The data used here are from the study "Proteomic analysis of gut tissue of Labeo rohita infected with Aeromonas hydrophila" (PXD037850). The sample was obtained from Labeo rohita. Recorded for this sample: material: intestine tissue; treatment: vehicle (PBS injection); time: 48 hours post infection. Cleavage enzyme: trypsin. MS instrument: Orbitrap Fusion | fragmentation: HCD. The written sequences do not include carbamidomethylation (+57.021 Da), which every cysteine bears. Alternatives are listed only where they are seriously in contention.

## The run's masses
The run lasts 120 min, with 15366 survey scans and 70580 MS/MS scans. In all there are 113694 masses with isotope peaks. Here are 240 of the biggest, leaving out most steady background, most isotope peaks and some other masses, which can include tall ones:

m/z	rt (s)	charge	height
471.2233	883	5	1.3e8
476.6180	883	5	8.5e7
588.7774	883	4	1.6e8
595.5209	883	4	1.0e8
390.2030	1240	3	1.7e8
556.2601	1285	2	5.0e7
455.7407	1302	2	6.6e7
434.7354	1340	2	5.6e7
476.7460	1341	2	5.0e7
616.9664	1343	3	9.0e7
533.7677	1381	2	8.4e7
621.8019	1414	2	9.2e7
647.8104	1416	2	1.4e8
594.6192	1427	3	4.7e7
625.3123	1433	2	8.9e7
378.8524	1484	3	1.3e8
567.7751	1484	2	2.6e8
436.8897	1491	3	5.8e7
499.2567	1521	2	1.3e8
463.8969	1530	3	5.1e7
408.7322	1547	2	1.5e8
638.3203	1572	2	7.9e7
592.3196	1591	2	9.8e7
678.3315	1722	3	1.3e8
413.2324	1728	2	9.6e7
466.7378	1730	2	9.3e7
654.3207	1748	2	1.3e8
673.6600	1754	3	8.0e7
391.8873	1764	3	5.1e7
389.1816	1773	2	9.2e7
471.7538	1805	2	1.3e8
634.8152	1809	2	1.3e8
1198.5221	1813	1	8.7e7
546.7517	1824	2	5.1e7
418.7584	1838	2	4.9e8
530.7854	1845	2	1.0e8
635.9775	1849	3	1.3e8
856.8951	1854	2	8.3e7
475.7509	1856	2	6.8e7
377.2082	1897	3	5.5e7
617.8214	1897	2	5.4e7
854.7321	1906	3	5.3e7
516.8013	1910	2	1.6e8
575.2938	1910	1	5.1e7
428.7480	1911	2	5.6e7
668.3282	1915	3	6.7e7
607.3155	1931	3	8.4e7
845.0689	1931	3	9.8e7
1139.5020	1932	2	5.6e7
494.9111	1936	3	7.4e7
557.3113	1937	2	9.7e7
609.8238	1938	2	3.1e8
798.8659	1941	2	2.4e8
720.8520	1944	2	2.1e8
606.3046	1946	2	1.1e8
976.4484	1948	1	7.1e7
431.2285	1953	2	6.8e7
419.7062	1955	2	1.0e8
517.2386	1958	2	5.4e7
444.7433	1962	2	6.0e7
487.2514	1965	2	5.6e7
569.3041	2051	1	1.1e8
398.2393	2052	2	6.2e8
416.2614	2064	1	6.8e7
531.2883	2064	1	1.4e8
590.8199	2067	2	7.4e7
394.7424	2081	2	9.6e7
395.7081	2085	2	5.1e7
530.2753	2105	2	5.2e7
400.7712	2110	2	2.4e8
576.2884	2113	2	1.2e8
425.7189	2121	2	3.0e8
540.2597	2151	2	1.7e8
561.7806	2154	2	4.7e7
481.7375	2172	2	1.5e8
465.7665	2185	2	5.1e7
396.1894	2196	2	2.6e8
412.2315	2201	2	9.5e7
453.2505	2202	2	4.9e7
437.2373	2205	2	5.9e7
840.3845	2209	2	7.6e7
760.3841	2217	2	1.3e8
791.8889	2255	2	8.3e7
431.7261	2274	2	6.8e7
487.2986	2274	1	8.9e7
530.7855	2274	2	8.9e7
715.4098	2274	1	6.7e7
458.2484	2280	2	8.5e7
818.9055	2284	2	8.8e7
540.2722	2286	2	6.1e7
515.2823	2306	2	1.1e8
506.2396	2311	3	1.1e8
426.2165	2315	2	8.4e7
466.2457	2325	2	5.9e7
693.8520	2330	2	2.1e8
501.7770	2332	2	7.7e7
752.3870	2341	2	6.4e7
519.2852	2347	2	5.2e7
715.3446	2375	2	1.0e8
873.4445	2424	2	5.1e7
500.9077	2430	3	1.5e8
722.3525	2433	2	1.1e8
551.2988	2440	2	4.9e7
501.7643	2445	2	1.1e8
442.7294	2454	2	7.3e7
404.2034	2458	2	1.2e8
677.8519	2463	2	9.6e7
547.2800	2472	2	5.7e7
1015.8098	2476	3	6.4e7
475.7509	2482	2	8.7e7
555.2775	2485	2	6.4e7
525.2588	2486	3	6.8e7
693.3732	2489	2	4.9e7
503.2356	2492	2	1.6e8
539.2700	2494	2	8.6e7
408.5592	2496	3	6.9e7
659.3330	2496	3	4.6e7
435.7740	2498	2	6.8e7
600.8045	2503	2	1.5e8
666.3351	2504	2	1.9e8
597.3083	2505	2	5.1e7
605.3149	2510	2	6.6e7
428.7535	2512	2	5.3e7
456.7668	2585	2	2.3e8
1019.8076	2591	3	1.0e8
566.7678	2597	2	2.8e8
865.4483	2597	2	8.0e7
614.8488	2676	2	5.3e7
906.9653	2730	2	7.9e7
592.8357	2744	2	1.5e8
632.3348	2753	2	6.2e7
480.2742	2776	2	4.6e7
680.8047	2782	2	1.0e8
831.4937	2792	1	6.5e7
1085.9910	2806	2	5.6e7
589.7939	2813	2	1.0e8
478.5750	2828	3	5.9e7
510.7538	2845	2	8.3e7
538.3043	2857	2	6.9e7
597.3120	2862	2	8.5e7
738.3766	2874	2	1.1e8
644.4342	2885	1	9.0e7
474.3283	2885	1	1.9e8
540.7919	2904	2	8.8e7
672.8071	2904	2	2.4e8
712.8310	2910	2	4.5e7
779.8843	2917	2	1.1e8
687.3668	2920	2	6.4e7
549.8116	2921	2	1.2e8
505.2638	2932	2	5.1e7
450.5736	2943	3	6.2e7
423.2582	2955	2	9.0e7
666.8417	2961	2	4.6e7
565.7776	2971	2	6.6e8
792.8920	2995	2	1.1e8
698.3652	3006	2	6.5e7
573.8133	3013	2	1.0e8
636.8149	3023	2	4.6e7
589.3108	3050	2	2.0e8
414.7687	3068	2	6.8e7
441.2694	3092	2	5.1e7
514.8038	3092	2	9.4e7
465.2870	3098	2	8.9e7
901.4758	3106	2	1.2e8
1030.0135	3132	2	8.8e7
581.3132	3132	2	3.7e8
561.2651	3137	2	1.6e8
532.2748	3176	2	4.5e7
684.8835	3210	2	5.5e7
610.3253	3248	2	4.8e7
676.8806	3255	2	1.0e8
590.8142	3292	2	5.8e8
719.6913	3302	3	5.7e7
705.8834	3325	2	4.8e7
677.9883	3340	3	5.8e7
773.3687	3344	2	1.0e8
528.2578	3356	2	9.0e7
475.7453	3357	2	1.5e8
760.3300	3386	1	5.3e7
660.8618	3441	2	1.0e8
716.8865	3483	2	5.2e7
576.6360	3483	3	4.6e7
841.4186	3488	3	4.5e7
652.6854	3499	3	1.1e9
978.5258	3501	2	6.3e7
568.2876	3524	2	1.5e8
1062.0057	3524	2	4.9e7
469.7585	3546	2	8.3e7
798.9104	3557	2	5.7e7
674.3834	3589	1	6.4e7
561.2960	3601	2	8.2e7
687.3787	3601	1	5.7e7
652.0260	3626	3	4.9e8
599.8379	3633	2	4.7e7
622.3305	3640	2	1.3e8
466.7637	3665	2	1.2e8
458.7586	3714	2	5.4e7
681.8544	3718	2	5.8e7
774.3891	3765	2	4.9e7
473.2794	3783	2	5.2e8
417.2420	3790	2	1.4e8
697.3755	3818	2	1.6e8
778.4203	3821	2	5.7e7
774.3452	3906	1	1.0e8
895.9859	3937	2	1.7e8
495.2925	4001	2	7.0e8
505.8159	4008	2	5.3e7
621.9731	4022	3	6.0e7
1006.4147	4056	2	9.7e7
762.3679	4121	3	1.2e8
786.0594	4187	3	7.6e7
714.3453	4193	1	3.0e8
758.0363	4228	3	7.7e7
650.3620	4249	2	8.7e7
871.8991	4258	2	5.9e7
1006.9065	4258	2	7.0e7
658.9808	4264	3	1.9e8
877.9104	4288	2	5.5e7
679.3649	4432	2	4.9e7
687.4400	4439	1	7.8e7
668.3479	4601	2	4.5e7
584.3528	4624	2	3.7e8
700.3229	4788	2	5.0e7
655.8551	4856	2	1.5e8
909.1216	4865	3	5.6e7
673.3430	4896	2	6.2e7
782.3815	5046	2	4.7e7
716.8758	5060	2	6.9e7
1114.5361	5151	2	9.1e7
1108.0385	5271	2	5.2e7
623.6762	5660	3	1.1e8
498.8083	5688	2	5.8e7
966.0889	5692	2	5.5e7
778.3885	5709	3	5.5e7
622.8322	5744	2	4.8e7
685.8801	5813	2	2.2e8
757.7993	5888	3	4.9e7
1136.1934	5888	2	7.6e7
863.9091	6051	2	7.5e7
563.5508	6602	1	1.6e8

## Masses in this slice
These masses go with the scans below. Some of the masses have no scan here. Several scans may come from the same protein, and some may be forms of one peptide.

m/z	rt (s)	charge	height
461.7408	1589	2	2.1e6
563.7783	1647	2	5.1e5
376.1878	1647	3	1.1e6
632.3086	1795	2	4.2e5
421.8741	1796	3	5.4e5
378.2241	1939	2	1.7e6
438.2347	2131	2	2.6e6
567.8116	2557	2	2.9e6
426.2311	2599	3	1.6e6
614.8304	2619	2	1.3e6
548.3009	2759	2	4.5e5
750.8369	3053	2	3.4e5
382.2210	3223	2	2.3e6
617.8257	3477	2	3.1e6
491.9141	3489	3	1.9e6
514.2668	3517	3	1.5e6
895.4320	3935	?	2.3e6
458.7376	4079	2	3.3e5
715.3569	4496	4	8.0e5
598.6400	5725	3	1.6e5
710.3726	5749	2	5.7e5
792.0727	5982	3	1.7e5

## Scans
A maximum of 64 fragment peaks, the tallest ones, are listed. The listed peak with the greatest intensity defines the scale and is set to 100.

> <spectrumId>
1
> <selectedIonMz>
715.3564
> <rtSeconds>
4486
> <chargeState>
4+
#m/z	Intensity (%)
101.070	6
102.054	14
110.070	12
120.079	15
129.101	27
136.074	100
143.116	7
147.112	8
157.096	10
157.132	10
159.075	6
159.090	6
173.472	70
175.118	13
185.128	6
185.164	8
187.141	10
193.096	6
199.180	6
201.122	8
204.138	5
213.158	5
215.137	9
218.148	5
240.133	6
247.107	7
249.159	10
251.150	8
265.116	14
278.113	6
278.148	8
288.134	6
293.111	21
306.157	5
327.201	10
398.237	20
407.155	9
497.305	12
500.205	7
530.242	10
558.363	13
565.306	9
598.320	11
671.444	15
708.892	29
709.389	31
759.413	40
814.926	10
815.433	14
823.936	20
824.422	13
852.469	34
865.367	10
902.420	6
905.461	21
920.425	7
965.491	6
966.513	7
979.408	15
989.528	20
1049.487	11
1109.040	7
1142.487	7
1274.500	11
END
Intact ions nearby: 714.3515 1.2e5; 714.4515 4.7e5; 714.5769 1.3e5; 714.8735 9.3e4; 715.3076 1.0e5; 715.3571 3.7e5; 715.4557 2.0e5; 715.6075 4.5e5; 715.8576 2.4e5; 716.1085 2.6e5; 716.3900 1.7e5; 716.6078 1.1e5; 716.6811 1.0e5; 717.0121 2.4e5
Peptide: LATEDIGGYEYETGGSIIHPLNLHMK
Confidence in the match: 90%
Peak annotations: 147.112 (y1) | 278.148 (y2) | 852.469 (y7) | 989.528 (y8) | 708.892 (y13++) | 759.413 (y14++) | 823.936 (y15++) | 905.461 (y16++) | 185.128 (b2) | 530.242 (b5) | 920.425 (b9) | 1049.487 (b10) | 1109.040 (b21++) | 129.101 (y1-H2O) | 814.926 (y15-H2O++) | 815.433 (y15-NH3++) | 902.420 (b9-H2O) | 157.132 (a2) | 159.075 (internal-TG) | 201.122 (internal-SI) | 251.150 (internal-IH) | 265.116 (internal-YE-CO) | 278.113 (internal-GGY) | 293.111 (internal-YE) | 407.155 (internal-GGYE) | 102.054 (imm E) | 110.070 (imm H) | 136.074 (imm Y) | 709.389 (y13++ isotope)

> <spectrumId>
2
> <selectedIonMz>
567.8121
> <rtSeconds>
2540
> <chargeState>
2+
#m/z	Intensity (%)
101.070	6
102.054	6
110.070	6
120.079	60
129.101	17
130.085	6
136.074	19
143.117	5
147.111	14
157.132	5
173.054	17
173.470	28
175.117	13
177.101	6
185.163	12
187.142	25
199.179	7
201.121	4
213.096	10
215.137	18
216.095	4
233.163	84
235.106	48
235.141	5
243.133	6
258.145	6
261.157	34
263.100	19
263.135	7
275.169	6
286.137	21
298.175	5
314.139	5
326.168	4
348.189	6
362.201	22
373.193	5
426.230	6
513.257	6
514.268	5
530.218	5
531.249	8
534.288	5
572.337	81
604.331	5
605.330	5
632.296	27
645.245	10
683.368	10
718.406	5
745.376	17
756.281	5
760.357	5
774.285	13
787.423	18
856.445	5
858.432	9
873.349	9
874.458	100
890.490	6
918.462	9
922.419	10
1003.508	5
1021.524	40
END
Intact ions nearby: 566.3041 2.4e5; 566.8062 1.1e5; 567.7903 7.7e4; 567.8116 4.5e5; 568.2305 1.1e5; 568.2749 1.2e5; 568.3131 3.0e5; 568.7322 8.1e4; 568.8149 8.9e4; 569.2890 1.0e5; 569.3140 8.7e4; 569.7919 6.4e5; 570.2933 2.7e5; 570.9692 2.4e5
Peptide: IFSSQPLSQK
Confidence in the match: 99%
Peak annotations: 147.111 (y1) | 275.169 (y2) | 362.201 (y3) | 572.337 (y5) | 787.423 (y7) | 874.458 (y8) | 1021.524 (y9) | 261.157 (b2) | 348.189 (b3) | 129.101 (y1-H2O) | 130.085 (y1-NH3) | 258.145 (y2-NH3) | 683.368 (y6-NH3) | 856.445 (y8-H2O) | 1003.508 (y9-H2O) | 233.163 (a2) | 201.121 (internal-LS) | 216.095 (internal-SQ) | 235.106 (internal-FS) | 298.175 (internal-PLS) | 426.230 (internal-SQPL) | 101.070 (imm Q) | 120.079 (imm F)

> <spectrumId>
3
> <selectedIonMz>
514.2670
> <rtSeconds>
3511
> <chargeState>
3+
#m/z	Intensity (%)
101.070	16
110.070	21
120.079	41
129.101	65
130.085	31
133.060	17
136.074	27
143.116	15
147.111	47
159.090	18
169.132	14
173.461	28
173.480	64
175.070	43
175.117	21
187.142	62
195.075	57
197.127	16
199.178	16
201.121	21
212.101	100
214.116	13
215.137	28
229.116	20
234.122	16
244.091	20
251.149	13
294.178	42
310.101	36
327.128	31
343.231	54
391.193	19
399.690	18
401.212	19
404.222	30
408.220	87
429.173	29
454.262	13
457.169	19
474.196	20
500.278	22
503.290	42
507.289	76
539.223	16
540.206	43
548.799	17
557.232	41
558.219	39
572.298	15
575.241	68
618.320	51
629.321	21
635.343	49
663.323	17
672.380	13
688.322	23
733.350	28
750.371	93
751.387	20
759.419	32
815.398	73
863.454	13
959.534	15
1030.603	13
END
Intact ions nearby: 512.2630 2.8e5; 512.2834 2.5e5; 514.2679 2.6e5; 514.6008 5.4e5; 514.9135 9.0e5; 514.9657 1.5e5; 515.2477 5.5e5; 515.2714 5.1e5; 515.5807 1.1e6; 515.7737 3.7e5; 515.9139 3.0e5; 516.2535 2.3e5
Peptide: DSEIHSLSSLEPVK
Confidence in the match: 90%
Peak annotations: 147.111 (y1) | 343.231 (y3) | 759.419 (y7) | 959.534 (y9) | 548.799 (y10++) | 129.101 (y1-H2O) | 130.085 (y1-NH3) | 454.262 (y4-H2O) | 175.070 (a2) | 110.070 (imm H)

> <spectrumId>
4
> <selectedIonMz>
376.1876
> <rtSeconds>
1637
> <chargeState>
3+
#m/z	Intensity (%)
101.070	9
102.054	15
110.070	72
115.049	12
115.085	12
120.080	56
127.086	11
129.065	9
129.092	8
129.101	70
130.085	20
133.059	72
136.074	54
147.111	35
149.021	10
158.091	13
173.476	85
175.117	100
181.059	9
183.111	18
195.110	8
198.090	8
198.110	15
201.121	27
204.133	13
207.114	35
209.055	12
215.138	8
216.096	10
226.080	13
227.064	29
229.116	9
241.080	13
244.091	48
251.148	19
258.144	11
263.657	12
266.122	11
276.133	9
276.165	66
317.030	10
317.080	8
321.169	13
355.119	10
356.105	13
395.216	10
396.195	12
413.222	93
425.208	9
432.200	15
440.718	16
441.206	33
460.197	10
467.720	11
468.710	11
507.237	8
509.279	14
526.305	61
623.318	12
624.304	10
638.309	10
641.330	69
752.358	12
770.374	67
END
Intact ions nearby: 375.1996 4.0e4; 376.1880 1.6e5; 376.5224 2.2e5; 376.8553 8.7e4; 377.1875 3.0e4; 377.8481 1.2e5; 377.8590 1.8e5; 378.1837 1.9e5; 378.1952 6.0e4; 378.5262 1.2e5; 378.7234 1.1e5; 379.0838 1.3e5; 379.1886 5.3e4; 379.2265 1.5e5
Peptide: IDQEDLHTR
Confidence in the match: 99%
Peak annotations: 175.117 (y1) | 276.165 (y2) | 413.222 (y3) | 207.114 (y3++) | 526.305 (y4) | 263.657 (y4++) | 641.330 (y5) | 321.169 (y5++) | 770.374 (y6) | 507.237 (y8++) | 229.116 (b2) | 158.091 (y1-NH3) | 395.216 (y3-H2O) | 396.195 (y3-NH3) | 198.110 (y3-H2O++) | 509.279 (y4-NH3) | 623.318 (y5-H2O) | 624.304 (y5-NH3) | 752.358 (y6-H2O) | 440.718 (y7-H2O++) | 441.206 (y7-NH3++) | 201.121 (a2) | 216.096 (internal-DQ-CO) | 244.091 (internal-DQ) | 251.148 (internal-LH) | 101.070 (imm Q) | 102.054 (imm E) | 110.070 (imm H)

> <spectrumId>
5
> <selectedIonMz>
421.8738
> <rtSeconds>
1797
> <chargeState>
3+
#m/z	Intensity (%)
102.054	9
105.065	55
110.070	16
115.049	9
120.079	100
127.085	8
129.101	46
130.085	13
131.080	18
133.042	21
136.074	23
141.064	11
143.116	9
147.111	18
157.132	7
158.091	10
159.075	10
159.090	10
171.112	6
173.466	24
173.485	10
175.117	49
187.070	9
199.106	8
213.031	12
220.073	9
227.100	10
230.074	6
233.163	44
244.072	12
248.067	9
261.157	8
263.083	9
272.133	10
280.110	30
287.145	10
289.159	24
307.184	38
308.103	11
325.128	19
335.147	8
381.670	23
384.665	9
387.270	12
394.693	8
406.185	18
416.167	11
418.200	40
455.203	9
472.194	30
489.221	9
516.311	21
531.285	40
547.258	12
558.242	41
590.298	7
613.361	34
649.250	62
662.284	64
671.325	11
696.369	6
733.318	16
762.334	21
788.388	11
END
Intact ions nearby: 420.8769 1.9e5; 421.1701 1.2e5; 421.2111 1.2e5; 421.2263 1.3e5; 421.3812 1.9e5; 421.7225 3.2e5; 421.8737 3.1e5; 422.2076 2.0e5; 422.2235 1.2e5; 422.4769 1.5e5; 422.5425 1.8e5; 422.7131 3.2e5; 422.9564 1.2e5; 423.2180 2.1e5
Peptide: FRENDALENR
Confidence in the match: 99%
Peak annotations: 175.117 (y1) | 289.159 (y2) | 418.200 (y3) | 531.285 (y4) | 547.258 (b4) | 662.284 (b5) | 733.318 (b6) | 158.091 (y1-NH3) | 272.133 (y2-NH3) | 287.145 (b2-NH3) | 102.054 (imm E) | 120.079 (imm F)

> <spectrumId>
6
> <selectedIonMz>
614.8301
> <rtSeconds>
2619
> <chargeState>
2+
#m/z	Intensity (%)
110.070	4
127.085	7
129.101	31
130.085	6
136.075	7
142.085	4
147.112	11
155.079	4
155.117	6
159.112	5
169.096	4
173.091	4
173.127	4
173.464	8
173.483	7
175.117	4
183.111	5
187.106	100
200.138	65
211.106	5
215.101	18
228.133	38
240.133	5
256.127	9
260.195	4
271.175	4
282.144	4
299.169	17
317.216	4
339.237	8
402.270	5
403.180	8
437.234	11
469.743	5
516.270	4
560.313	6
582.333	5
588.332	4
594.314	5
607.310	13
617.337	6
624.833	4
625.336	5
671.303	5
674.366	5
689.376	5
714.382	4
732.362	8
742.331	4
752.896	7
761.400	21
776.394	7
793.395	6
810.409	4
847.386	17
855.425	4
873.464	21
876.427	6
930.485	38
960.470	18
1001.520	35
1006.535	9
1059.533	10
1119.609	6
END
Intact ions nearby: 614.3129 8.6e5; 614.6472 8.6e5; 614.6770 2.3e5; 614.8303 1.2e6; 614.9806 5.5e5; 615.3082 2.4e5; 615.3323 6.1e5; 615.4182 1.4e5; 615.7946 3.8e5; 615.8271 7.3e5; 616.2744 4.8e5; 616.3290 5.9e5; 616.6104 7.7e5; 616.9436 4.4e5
Peptide: NLAGPSTADAAIK
Confidence in the match: 99%
Peak annotations: 147.112 (y1) | 260.195 (y2) | 402.270 (y4) | 588.332 (y6) | 689.376 (y7) | 873.464 (y9) | 437.234 (y9++) | 930.485 (y10) | 1001.520 (y11) | 228.133 (b2) | 299.169 (b3) | 129.101 (y1-H2O) | 130.085 (y1-NH3) | 211.106 (b2-NH3) | 282.144 (b3-NH3) | 200.138 (a2) | 271.175 (a3)

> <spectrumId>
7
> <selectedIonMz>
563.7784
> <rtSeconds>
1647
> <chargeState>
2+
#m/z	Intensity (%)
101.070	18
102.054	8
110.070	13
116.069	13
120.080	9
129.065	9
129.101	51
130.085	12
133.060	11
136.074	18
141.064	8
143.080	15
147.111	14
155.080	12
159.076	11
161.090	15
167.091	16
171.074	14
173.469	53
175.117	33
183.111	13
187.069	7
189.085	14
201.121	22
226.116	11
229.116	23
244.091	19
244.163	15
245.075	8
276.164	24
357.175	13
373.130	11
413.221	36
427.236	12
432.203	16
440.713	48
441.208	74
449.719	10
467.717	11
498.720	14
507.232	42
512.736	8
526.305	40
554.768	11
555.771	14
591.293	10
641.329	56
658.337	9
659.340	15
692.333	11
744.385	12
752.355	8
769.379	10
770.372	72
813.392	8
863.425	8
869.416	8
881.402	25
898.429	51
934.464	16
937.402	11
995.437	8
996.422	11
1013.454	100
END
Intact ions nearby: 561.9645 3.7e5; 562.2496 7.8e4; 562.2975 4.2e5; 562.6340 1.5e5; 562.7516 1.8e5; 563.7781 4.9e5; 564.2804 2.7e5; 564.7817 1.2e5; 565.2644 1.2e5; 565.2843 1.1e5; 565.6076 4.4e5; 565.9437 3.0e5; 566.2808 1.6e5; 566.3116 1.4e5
The same neutral mass as scan 4, in a different charge state and at about the same time. The peaks in common include scan 4's b2, y1, y2, y3, y4, y5, y6 and y8++.
Peptide: IDQEDLHTR
Confidence in the match: 99%
Peak annotations: 175.117 (y1) | 276.164 (y2) | 413.221 (y3) | 526.305 (y4) | 641.329 (y5) | 770.372 (y6) | 898.429 (y7) | 449.719 (y7++) | 1013.454 (y8) | 507.232 (y8++) | 229.116 (b2) | 357.175 (b3) | 752.355 (y6-H2O) | 881.402 (y7-NH3) | 440.713 (y7-H2O++) | 441.208 (y7-NH3++) | 995.437 (y8-H2O) | 996.422 (y8-NH3) | 498.720 (y8-NH3++) | 467.717 (b8-H2O++) | 201.121 (a2) | 554.768 (precursor-H2O++) | 244.091 (internal-DQ) | 245.075 (internal-ED) | 373.130 (internal-DQE) | 101.070 (imm Q) | 102.054 (imm E) | 110.070 (imm H)

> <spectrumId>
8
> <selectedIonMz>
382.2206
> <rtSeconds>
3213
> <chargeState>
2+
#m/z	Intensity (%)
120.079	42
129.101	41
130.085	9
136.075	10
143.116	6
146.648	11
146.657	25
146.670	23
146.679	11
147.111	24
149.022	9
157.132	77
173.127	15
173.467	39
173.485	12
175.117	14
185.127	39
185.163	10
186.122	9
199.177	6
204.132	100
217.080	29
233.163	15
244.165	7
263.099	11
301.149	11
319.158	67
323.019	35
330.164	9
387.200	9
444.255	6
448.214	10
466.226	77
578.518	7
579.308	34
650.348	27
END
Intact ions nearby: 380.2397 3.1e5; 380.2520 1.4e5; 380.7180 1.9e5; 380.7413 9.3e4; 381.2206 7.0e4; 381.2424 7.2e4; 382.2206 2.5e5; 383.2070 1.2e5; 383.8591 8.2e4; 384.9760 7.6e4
Peptide: LAIFDGK
Confidence in the match: 99%
Peak annotations: 147.111 (y1) | 204.132 (y2) | 319.158 (y3) | 466.226 (y4) | 579.308 (y5) | 650.348 (y6) | 185.127 (b2) | 129.101 (y1-H2O) | 130.085 (y1-NH3) | 186.122 (y2-H2O) | 301.149 (y3-H2O) | 448.214 (y4-H2O) | 157.132 (a2) | 263.099 (internal-FD) | 120.079 (imm F)

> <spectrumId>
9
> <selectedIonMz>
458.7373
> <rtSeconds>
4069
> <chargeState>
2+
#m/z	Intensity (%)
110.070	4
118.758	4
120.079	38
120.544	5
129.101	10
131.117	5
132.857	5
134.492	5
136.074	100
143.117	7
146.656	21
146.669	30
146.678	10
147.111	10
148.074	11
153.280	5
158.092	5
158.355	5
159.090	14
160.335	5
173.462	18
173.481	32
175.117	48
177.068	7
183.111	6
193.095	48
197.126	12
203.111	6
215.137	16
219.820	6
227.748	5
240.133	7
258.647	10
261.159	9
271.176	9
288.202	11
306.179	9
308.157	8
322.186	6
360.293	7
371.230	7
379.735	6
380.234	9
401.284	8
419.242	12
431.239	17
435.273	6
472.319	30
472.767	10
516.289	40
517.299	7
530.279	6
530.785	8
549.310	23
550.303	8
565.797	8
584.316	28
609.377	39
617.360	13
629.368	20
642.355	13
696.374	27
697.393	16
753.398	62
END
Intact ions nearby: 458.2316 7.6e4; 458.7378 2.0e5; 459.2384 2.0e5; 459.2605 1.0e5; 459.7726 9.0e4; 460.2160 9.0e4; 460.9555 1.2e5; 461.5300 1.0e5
Peptide: YGFNFIR
Confidence in the match: 99%
Peak annotations: 175.117 (y1) | 288.202 (y2) | 435.273 (y3) | 549.310 (y4) | 696.374 (y5) | 753.398 (y6) | 158.092 (y1-NH3) | 271.176 (y2-NH3) | 193.095 (a2) | 120.079 (imm F) | 136.074 (imm Y)

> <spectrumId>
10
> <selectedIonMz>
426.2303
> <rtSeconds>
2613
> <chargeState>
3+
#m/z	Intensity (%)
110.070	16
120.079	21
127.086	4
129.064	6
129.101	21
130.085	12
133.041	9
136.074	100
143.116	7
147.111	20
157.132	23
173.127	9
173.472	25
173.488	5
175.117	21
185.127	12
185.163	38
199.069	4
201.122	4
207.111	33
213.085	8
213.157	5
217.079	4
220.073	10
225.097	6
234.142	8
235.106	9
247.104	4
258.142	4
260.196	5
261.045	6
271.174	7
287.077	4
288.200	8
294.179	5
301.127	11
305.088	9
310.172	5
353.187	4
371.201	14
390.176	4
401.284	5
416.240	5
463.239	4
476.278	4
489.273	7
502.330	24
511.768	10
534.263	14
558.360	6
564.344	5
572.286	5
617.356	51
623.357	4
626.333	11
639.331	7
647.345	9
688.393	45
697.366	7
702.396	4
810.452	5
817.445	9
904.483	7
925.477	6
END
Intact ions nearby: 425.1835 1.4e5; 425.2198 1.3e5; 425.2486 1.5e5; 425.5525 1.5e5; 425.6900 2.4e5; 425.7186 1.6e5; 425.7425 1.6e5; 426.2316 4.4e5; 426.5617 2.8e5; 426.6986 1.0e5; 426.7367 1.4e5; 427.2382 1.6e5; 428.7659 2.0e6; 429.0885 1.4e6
Peptide: LVCSGLLYHSK
Confidence in the match: 99%
Peak annotations: 147.111 (y1) | 234.142 (y2) | 371.201 (y3) | 534.263 (y4) | 647.345 (y5) | 817.445 (y7) | 904.483 (y8) | 213.157 (b2) | 129.101 (y1-H2O) | 130.085 (y1-NH3) | 353.187 (y3-H2O) | 185.163 (a2) | 258.142 (internal-SGL) | 287.077 (internal-CSG-H2O) | 305.088 (internal-CSG) | 110.070 (imm H) | 133.041 (imm C(cam)) | 136.074 (imm Y)
Further peaks fit a co-eluting peptide: ALAPDLAHSNIR, charge 3, m/z 426.57; its peaks: 175.117 (y1) | 185.127 (b2) | 288.200 (y2) | 489.273 (y4) | 626.333 (y5) | 697.366 (y6) | 810.452 (y7) | 925.477 (y8)

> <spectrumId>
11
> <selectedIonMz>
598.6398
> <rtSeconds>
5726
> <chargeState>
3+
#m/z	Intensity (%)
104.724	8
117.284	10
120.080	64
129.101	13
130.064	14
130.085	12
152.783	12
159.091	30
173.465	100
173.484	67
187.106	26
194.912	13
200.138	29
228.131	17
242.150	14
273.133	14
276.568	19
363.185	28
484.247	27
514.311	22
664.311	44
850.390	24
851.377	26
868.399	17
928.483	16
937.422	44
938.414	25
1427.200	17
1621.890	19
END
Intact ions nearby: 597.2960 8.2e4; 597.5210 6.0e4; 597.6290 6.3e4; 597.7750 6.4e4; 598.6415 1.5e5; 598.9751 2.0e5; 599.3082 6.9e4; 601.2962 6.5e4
Peptide: NLQQIFLSWDSVSEK
Confidence in the match: 90%
Peak annotations: 363.185 (y3) | 664.311 (y6) | 850.390 (y7) | 937.422 (y8) | 228.131 (b2) | 484.247 (b4) | 129.101 (y1-H2O) | 130.085 (y1-NH3) | 200.138 (a2) | 187.106 (internal-SV) | 242.150 (internal-LQ) | 120.080 (imm F) | 159.091 (imm W)

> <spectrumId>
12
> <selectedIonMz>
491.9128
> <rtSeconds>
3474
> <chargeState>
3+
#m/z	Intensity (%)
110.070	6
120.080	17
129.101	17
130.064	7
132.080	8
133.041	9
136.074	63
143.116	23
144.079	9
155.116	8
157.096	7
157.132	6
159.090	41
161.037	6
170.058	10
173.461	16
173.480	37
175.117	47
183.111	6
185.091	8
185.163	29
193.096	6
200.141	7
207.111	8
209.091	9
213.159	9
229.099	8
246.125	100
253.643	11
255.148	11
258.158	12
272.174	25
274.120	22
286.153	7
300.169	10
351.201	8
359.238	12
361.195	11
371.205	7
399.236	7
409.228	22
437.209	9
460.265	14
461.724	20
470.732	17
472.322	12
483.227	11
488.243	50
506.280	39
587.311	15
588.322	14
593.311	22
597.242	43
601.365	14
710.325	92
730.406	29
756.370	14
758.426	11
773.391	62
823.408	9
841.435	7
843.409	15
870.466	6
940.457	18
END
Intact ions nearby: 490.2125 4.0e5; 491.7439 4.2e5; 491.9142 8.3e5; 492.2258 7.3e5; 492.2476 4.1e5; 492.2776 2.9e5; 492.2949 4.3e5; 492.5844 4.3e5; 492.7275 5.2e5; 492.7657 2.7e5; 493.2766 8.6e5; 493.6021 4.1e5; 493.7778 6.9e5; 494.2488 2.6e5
Peptide: WLAYPSYSPPHR
Confidence in the match: 99%
Peak annotations: 175.117 (y1) | 409.228 (y3) | 506.280 (y4) | 253.643 (y4++) | 593.311 (y5) | 756.370 (y6) | 843.409 (y7) | 940.457 (y8) | 470.732 (y8++) | 300.169 (b2) | 371.205 (b3) | 461.724 (y8-H2O++) | 272.174 (a2) | 110.070 (imm H) | 136.074 (imm Y) | 159.090 (imm W)

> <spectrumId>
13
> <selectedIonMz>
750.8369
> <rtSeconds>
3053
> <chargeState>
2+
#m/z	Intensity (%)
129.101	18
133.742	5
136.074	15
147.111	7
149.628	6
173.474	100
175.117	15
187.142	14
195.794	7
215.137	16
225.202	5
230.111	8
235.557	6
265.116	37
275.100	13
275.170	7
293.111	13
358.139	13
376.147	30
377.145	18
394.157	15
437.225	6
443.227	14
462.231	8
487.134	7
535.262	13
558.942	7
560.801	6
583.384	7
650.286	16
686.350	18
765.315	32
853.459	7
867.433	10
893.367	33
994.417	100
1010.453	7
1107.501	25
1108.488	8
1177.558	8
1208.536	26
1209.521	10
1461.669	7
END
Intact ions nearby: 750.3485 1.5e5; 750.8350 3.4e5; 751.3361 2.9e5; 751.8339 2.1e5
Peptide: EYTITQDDCSLR
Confidence in the match: 99%
Peak annotations: 175.117 (y1) | 535.262 (y4) | 650.286 (y5) | 765.315 (y6) | 893.367 (y7) | 994.417 (y8) | 1107.501 (y9) | 1208.536 (y10) | 293.111 (b2) | 394.157 (b3) | 275.100 (b2-H2O) | 376.147 (b3-H2O) | 265.116 (a2) | 187.142 (internal-TI-CO) | 215.137 (internal-TI) | 230.111 (internal-TQ) | 136.074 (imm Y)

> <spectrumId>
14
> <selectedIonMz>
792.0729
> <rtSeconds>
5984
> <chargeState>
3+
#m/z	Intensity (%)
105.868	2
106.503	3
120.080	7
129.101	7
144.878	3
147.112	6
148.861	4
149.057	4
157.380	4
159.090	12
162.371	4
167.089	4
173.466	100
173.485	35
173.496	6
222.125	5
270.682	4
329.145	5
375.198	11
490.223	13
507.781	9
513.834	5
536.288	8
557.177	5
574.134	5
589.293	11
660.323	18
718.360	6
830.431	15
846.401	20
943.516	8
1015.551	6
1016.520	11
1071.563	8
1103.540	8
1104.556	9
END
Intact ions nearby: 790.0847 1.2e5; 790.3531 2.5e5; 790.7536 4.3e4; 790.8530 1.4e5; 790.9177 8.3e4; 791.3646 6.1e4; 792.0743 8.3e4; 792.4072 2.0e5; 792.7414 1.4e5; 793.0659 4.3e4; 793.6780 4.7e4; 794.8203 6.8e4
Peptide: IN(deam)GFVGAVALAGAESGLWAVDGGNK
Confidence in the match: 80%
Alternatives: something else, 20%
Peak annotations: 147.112 (y1) | 375.198 (y4) | 490.223 (y5) | 846.401 (y8) | 1016.520 (y10) | 1103.540 (y11) | 589.293 (b6) | 660.323 (b7) | 830.431 (b9) | 943.516 (b10) | 1071.563 (b12) | 129.101 (y1-H2O) | 329.145 (internal-AGAE) | 120.080 (imm F) | 159.090 (imm W)

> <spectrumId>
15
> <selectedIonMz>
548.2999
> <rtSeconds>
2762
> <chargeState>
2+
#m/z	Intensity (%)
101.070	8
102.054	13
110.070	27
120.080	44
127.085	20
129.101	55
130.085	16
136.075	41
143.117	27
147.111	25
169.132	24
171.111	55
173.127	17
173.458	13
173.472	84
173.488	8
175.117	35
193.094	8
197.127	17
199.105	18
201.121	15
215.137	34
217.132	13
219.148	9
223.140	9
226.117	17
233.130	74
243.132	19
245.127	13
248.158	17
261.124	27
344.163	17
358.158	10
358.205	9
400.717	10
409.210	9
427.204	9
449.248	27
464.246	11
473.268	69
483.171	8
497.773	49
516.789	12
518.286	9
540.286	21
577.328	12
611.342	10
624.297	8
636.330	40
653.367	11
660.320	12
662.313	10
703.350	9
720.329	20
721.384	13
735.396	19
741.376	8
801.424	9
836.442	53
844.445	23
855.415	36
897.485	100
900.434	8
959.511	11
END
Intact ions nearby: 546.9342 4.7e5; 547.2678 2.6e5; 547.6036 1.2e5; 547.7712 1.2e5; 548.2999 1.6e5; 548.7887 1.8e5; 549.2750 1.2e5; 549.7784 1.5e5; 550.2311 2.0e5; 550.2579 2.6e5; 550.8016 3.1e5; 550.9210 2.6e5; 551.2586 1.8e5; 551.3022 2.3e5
Peptide: TPPFILHDR
Confidence in the match: 95%
Peak annotations: 175.117 (y1) | 427.204 (y3) | 540.286 (y4) | 653.367 (y5) | 400.717 (y6++) | 897.485 (y7) | 449.248 (y7++) | 497.773 (y8++) | 199.105 (b2) | 636.330 (y5-NH3) | 171.111 (a2) | 110.070 (imm H) | 120.080 (imm F)
Further peaks fit a co-eluting peptide: M(ox)LTVYPQTK, charge 2, m/z 548.79; its peaks: 147.111 (y1) | 248.158 (y2) | 261.124 (b2) | 473.268 (y4) | 624.297 (b5) | 735.396 (y6) | 836.442 (y7)

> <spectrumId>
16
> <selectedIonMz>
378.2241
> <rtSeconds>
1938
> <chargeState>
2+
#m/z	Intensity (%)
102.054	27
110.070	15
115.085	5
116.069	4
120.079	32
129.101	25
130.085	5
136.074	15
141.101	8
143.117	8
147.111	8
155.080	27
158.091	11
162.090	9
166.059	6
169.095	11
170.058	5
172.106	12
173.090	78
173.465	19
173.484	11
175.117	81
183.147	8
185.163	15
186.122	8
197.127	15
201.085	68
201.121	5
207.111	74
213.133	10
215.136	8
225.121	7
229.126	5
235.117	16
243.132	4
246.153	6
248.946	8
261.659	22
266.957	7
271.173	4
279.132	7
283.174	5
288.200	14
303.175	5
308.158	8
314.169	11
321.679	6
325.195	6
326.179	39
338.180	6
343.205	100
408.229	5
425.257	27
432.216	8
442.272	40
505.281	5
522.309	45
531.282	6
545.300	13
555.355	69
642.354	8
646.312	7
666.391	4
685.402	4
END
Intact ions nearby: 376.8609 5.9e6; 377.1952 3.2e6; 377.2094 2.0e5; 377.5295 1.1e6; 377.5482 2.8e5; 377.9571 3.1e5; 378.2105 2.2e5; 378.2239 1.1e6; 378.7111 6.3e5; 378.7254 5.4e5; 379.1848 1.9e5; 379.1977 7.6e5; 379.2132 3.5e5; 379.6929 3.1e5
Peptide: AELVPAR
Confidence in the match: 99%
Peak annotations: 175.117 (y1) | 246.153 (y2) | 343.205 (y3) | 442.272 (y4) | 555.355 (y5) | 201.085 (b2) | 314.169 (b3) | 158.091 (y1-NH3) | 229.126 (y2-NH3) | 325.195 (y3-H2O) | 326.179 (y3-NH3) | 666.391 (y6-H2O) | 173.090 (a2) | 141.101 (internal-PA-CO) | 169.095 (internal-PA) | 197.127 (internal-VP) | 215.136 (internal-EL-CO) | 225.121 (internal-EL-H2O) | 243.132 (internal-EL) | 102.054 (imm E)

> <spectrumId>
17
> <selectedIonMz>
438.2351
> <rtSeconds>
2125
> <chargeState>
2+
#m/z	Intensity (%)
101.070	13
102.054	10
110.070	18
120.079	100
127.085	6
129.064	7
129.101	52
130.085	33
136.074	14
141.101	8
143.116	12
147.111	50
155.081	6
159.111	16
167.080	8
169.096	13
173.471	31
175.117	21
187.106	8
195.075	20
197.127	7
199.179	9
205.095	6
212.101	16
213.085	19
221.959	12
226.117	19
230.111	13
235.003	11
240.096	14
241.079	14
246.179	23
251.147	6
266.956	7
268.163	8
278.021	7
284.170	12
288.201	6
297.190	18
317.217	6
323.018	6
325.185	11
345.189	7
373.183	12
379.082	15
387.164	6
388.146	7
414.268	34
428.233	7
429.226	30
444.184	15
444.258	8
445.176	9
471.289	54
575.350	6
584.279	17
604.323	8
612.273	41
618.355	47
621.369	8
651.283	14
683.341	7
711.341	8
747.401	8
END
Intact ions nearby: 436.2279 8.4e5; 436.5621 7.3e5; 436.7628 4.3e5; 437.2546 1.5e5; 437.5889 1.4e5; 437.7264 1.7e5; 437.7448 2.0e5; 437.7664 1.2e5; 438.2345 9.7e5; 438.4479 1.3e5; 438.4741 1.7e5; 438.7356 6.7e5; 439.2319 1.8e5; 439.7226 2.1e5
Peptide: QEFGPAVK
Confidence in the match: 99%
Peak annotations: 147.111 (y1) | 246.179 (y2) | 317.217 (y3) | 414.268 (y4) | 471.289 (y5) | 618.355 (y6) | 747.401 (y7) | 129.101 (y1-H2O) | 130.085 (y1-NH3) | 240.096 (b2-H2O) | 241.079 (b2-NH3) | 387.164 (b3-H2O) | 388.146 (b3-NH3) | 444.184 (b4-H2O) | 612.273 (b6-H2O) | 711.341 (b7-H2O) | 101.070 (a1) | 230.111 (a2) | 429.226 (precursor-H2O++) | 127.085 (internal-GP-CO) | 141.101 (internal-PA-CO) | 155.081 (internal-GP) | 169.096 (internal-PA) | 205.095 (internal-FG) | 226.117 (internal-GPA) | 268.163 (internal-PAV) | 325.185 (internal-GPAV) | 373.183 (internal-FGPA) | 102.054 (imm E) | 120.079 (imm F)

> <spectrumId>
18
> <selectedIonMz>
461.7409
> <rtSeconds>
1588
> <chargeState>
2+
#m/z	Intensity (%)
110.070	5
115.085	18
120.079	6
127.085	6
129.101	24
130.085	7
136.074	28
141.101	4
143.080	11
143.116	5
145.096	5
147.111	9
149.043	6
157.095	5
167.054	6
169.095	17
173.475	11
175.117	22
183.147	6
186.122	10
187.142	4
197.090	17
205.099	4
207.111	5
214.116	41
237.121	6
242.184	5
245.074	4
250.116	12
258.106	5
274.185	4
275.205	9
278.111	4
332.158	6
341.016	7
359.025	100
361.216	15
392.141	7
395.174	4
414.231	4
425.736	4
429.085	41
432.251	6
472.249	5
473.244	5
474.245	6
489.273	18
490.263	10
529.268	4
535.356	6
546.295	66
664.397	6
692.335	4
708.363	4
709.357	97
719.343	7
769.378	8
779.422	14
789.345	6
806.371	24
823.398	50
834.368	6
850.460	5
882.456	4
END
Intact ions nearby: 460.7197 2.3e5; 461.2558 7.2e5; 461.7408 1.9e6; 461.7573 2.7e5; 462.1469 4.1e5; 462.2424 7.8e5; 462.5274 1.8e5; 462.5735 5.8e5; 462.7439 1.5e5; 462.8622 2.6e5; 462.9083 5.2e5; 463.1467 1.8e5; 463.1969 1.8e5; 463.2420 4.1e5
Peptide: VNYGQSVR
Confidence in the match: 99%
Peak annotations: 175.117 (y1) | 274.185 (y2) | 361.216 (y3) | 489.273 (y4) | 546.295 (y5) | 709.357 (y6) | 823.398 (y7) | 214.116 (b2) | 472.249 (y4-NH3) | 529.268 (y5-NH3) | 692.335 (y6-NH3) | 806.371 (y7-NH3) | 197.090 (b2-NH3) | 186.122 (a2) | 250.116 (internal-NY-CO) | 278.111 (internal-NY) | 136.074 (imm Y)

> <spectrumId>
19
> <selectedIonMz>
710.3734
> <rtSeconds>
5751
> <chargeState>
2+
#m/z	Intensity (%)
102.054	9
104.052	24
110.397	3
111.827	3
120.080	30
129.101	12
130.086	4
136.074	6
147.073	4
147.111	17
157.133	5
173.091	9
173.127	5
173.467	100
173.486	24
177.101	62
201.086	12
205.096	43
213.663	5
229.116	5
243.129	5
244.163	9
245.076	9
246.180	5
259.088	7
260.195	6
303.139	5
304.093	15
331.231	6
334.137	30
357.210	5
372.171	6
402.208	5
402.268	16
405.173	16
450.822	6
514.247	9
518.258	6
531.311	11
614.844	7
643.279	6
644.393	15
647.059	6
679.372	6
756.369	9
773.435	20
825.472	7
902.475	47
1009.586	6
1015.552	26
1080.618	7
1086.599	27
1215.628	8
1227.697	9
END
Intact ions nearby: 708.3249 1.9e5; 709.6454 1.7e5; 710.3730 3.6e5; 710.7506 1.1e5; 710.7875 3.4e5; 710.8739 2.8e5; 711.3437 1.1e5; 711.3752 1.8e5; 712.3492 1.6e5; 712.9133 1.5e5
Peptide: GFEALEEIEAAIK
Confidence in the match: 99%
Peak annotations: 147.111 (y1) | 260.195 (y2) | 331.231 (y3) | 402.268 (y4) | 531.311 (y5) | 644.393 (y6) | 773.435 (y7) | 902.475 (y8) | 1015.552 (y9) | 1086.599 (y10) | 1215.628 (y11) | 205.096 (b2) | 334.137 (b3) | 405.173 (b4) | 518.258 (b5) | 129.101 (y1-H2O) | 130.086 (y1-NH3) | 177.101 (a2) | 173.091 (internal-EA-CO) | 201.086 (internal-EA) | 372.171 (internal-LEE) | 102.054 (imm E) | 120.080 (imm F)

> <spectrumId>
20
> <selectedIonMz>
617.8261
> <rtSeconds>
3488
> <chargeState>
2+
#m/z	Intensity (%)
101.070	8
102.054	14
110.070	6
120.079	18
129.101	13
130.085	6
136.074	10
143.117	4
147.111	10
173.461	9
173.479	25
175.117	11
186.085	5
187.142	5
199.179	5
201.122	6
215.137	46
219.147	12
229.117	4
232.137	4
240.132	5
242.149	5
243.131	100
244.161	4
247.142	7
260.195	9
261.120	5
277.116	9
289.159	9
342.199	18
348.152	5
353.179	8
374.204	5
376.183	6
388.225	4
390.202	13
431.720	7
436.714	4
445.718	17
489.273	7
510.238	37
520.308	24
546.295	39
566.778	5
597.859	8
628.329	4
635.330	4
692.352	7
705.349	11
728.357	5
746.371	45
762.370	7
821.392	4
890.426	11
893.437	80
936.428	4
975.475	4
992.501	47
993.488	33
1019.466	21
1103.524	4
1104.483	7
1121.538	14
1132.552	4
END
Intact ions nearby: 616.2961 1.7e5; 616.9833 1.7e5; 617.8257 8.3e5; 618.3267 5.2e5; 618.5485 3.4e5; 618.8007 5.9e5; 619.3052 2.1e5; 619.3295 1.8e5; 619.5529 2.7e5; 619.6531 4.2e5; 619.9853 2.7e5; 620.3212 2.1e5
Peptide: IEVFEAGTVGGR
Confidence in the match: 99%
Peak annotations: 175.117 (y1) | 232.137 (y2) | 289.159 (y3) | 388.225 (y4) | 546.295 (y6) | 893.437 (y9) | 992.501 (y10) | 1121.538 (y11) | 243.131 (b2) | 342.199 (b3) | 489.273 (b4) | 746.371 (b7) | 975.475 (y10-NH3) | 1103.524 (y11-H2O) | 728.357 (b7-H2O) | 215.137 (a2) | 201.122 (internal-TV) | 219.147 (internal-VF-CO) | 229.117 (internal-EV) | 247.142 (internal-VF) | 277.116 (internal-FE) | 348.152 (internal-FEA) | 376.183 (internal-EVF) | 102.054 (imm E) | 120.079 (imm F)

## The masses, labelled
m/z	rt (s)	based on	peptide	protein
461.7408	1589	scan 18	VNYGQSVR	Prenylcysteine oxidase 1 (A0ABQ8MAQ9)
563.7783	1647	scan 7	IDQEDLHTR	Prenylcysteine oxidase 1 (A0ABQ8MAQ9)
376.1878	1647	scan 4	IDQEDLHTR	Prenylcysteine oxidase 1 (A0ABQ8MAQ9)
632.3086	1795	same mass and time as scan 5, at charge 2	FRENDALENR	Poly [ADP-ribose] polymerase (A0A498LDH3)
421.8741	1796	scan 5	FRENDALENR	Poly [ADP-ribose] polymerase (A0A498LDH3)
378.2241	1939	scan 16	AELVPAR	Prenylcysteine oxidase 1 (A0ABQ8MAQ9)
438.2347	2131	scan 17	QEFGPAVK	Prenylcysteine oxidase 1 (A0ABQ8MAQ9)
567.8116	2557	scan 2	IFSSQPLSQK	Prenylcysteine oxidase 1 (A0ABQ8MAQ9)
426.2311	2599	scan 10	LVCSGLLYHSK	Prenylcysteine oxidase 1 (A0ABQ8MAQ9)
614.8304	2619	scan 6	NLAGPSTADAAIK	Poly [ADP-ribose] polymerase (A0A498LDH3)
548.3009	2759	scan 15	TPPFILHDR	Prenylcysteine oxidase 1 (A0ABQ8MAQ9)
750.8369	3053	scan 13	EYTITQDDCSLR	Poly [ADP-ribose] polymerase (A0A498LDH3)
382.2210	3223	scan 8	LAIFDGK	Prenylcysteine oxidase 1 (A0ABQ8MAQ9)
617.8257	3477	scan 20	IEVFEAGTVGGR	Prenylcysteine oxidase 1 (A0ABQ8MAQ9)
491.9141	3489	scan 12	WLAYPSYSPPHR	Prenylcysteine oxidase 1 (A0ABQ8MAQ9)
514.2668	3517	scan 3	DSEIHSLSSLEPVK	Prenylcysteine oxidase 1 (A0ABQ8MAQ9)
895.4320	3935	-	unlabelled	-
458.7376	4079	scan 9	YGFNFIR	Prenylcysteine oxidase 1 (A0ABQ8MAQ9)
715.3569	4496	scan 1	LATEDIGGYEYETGGSIIHPLNLHMK	Prenylcysteine oxidase 1 (A0ABQ8MAQ9)
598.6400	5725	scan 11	NLQQIFLSWDSVSEK	Prenylcysteine oxidase 1 (A0ABQ8MAQ9)
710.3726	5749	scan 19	GFEALEEIEAAIK	Poly [ADP-ribose] polymerase (A0A498LDH3)
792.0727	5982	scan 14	IN(deam)GFVGAVALAGAESGLWAVDGGNK (uncertain)	Prenylcysteine oxidase 1 (A0ABQ8MAQ9), if the peptide is right

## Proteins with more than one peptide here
- Scans 1, 2, 3, 4, 7, 8, 9, 10, 11, 12, 15, 16, 17, 18 and 20: 14 peptides of Prenylcysteine oxidase 1 (H4Q32_022525, A0ABQ8MAQ9). These scans cover residues 73-118, 136-142, 163-169, 241-248, 274-291, 397-410, 428-452, 454-465, 467-475 and 514-522 of its 527 residues. Scan 14 may belong here too.
- Scans 5, 6, 13 and 19: 4 peptides of Poly [ADP-ribose] polymerase (ROHU_013257, A0A498LDH3). These scans cover residues 992-1004, 1112-1124, 1251-1260 and 1326-1337 of its 1413 residues.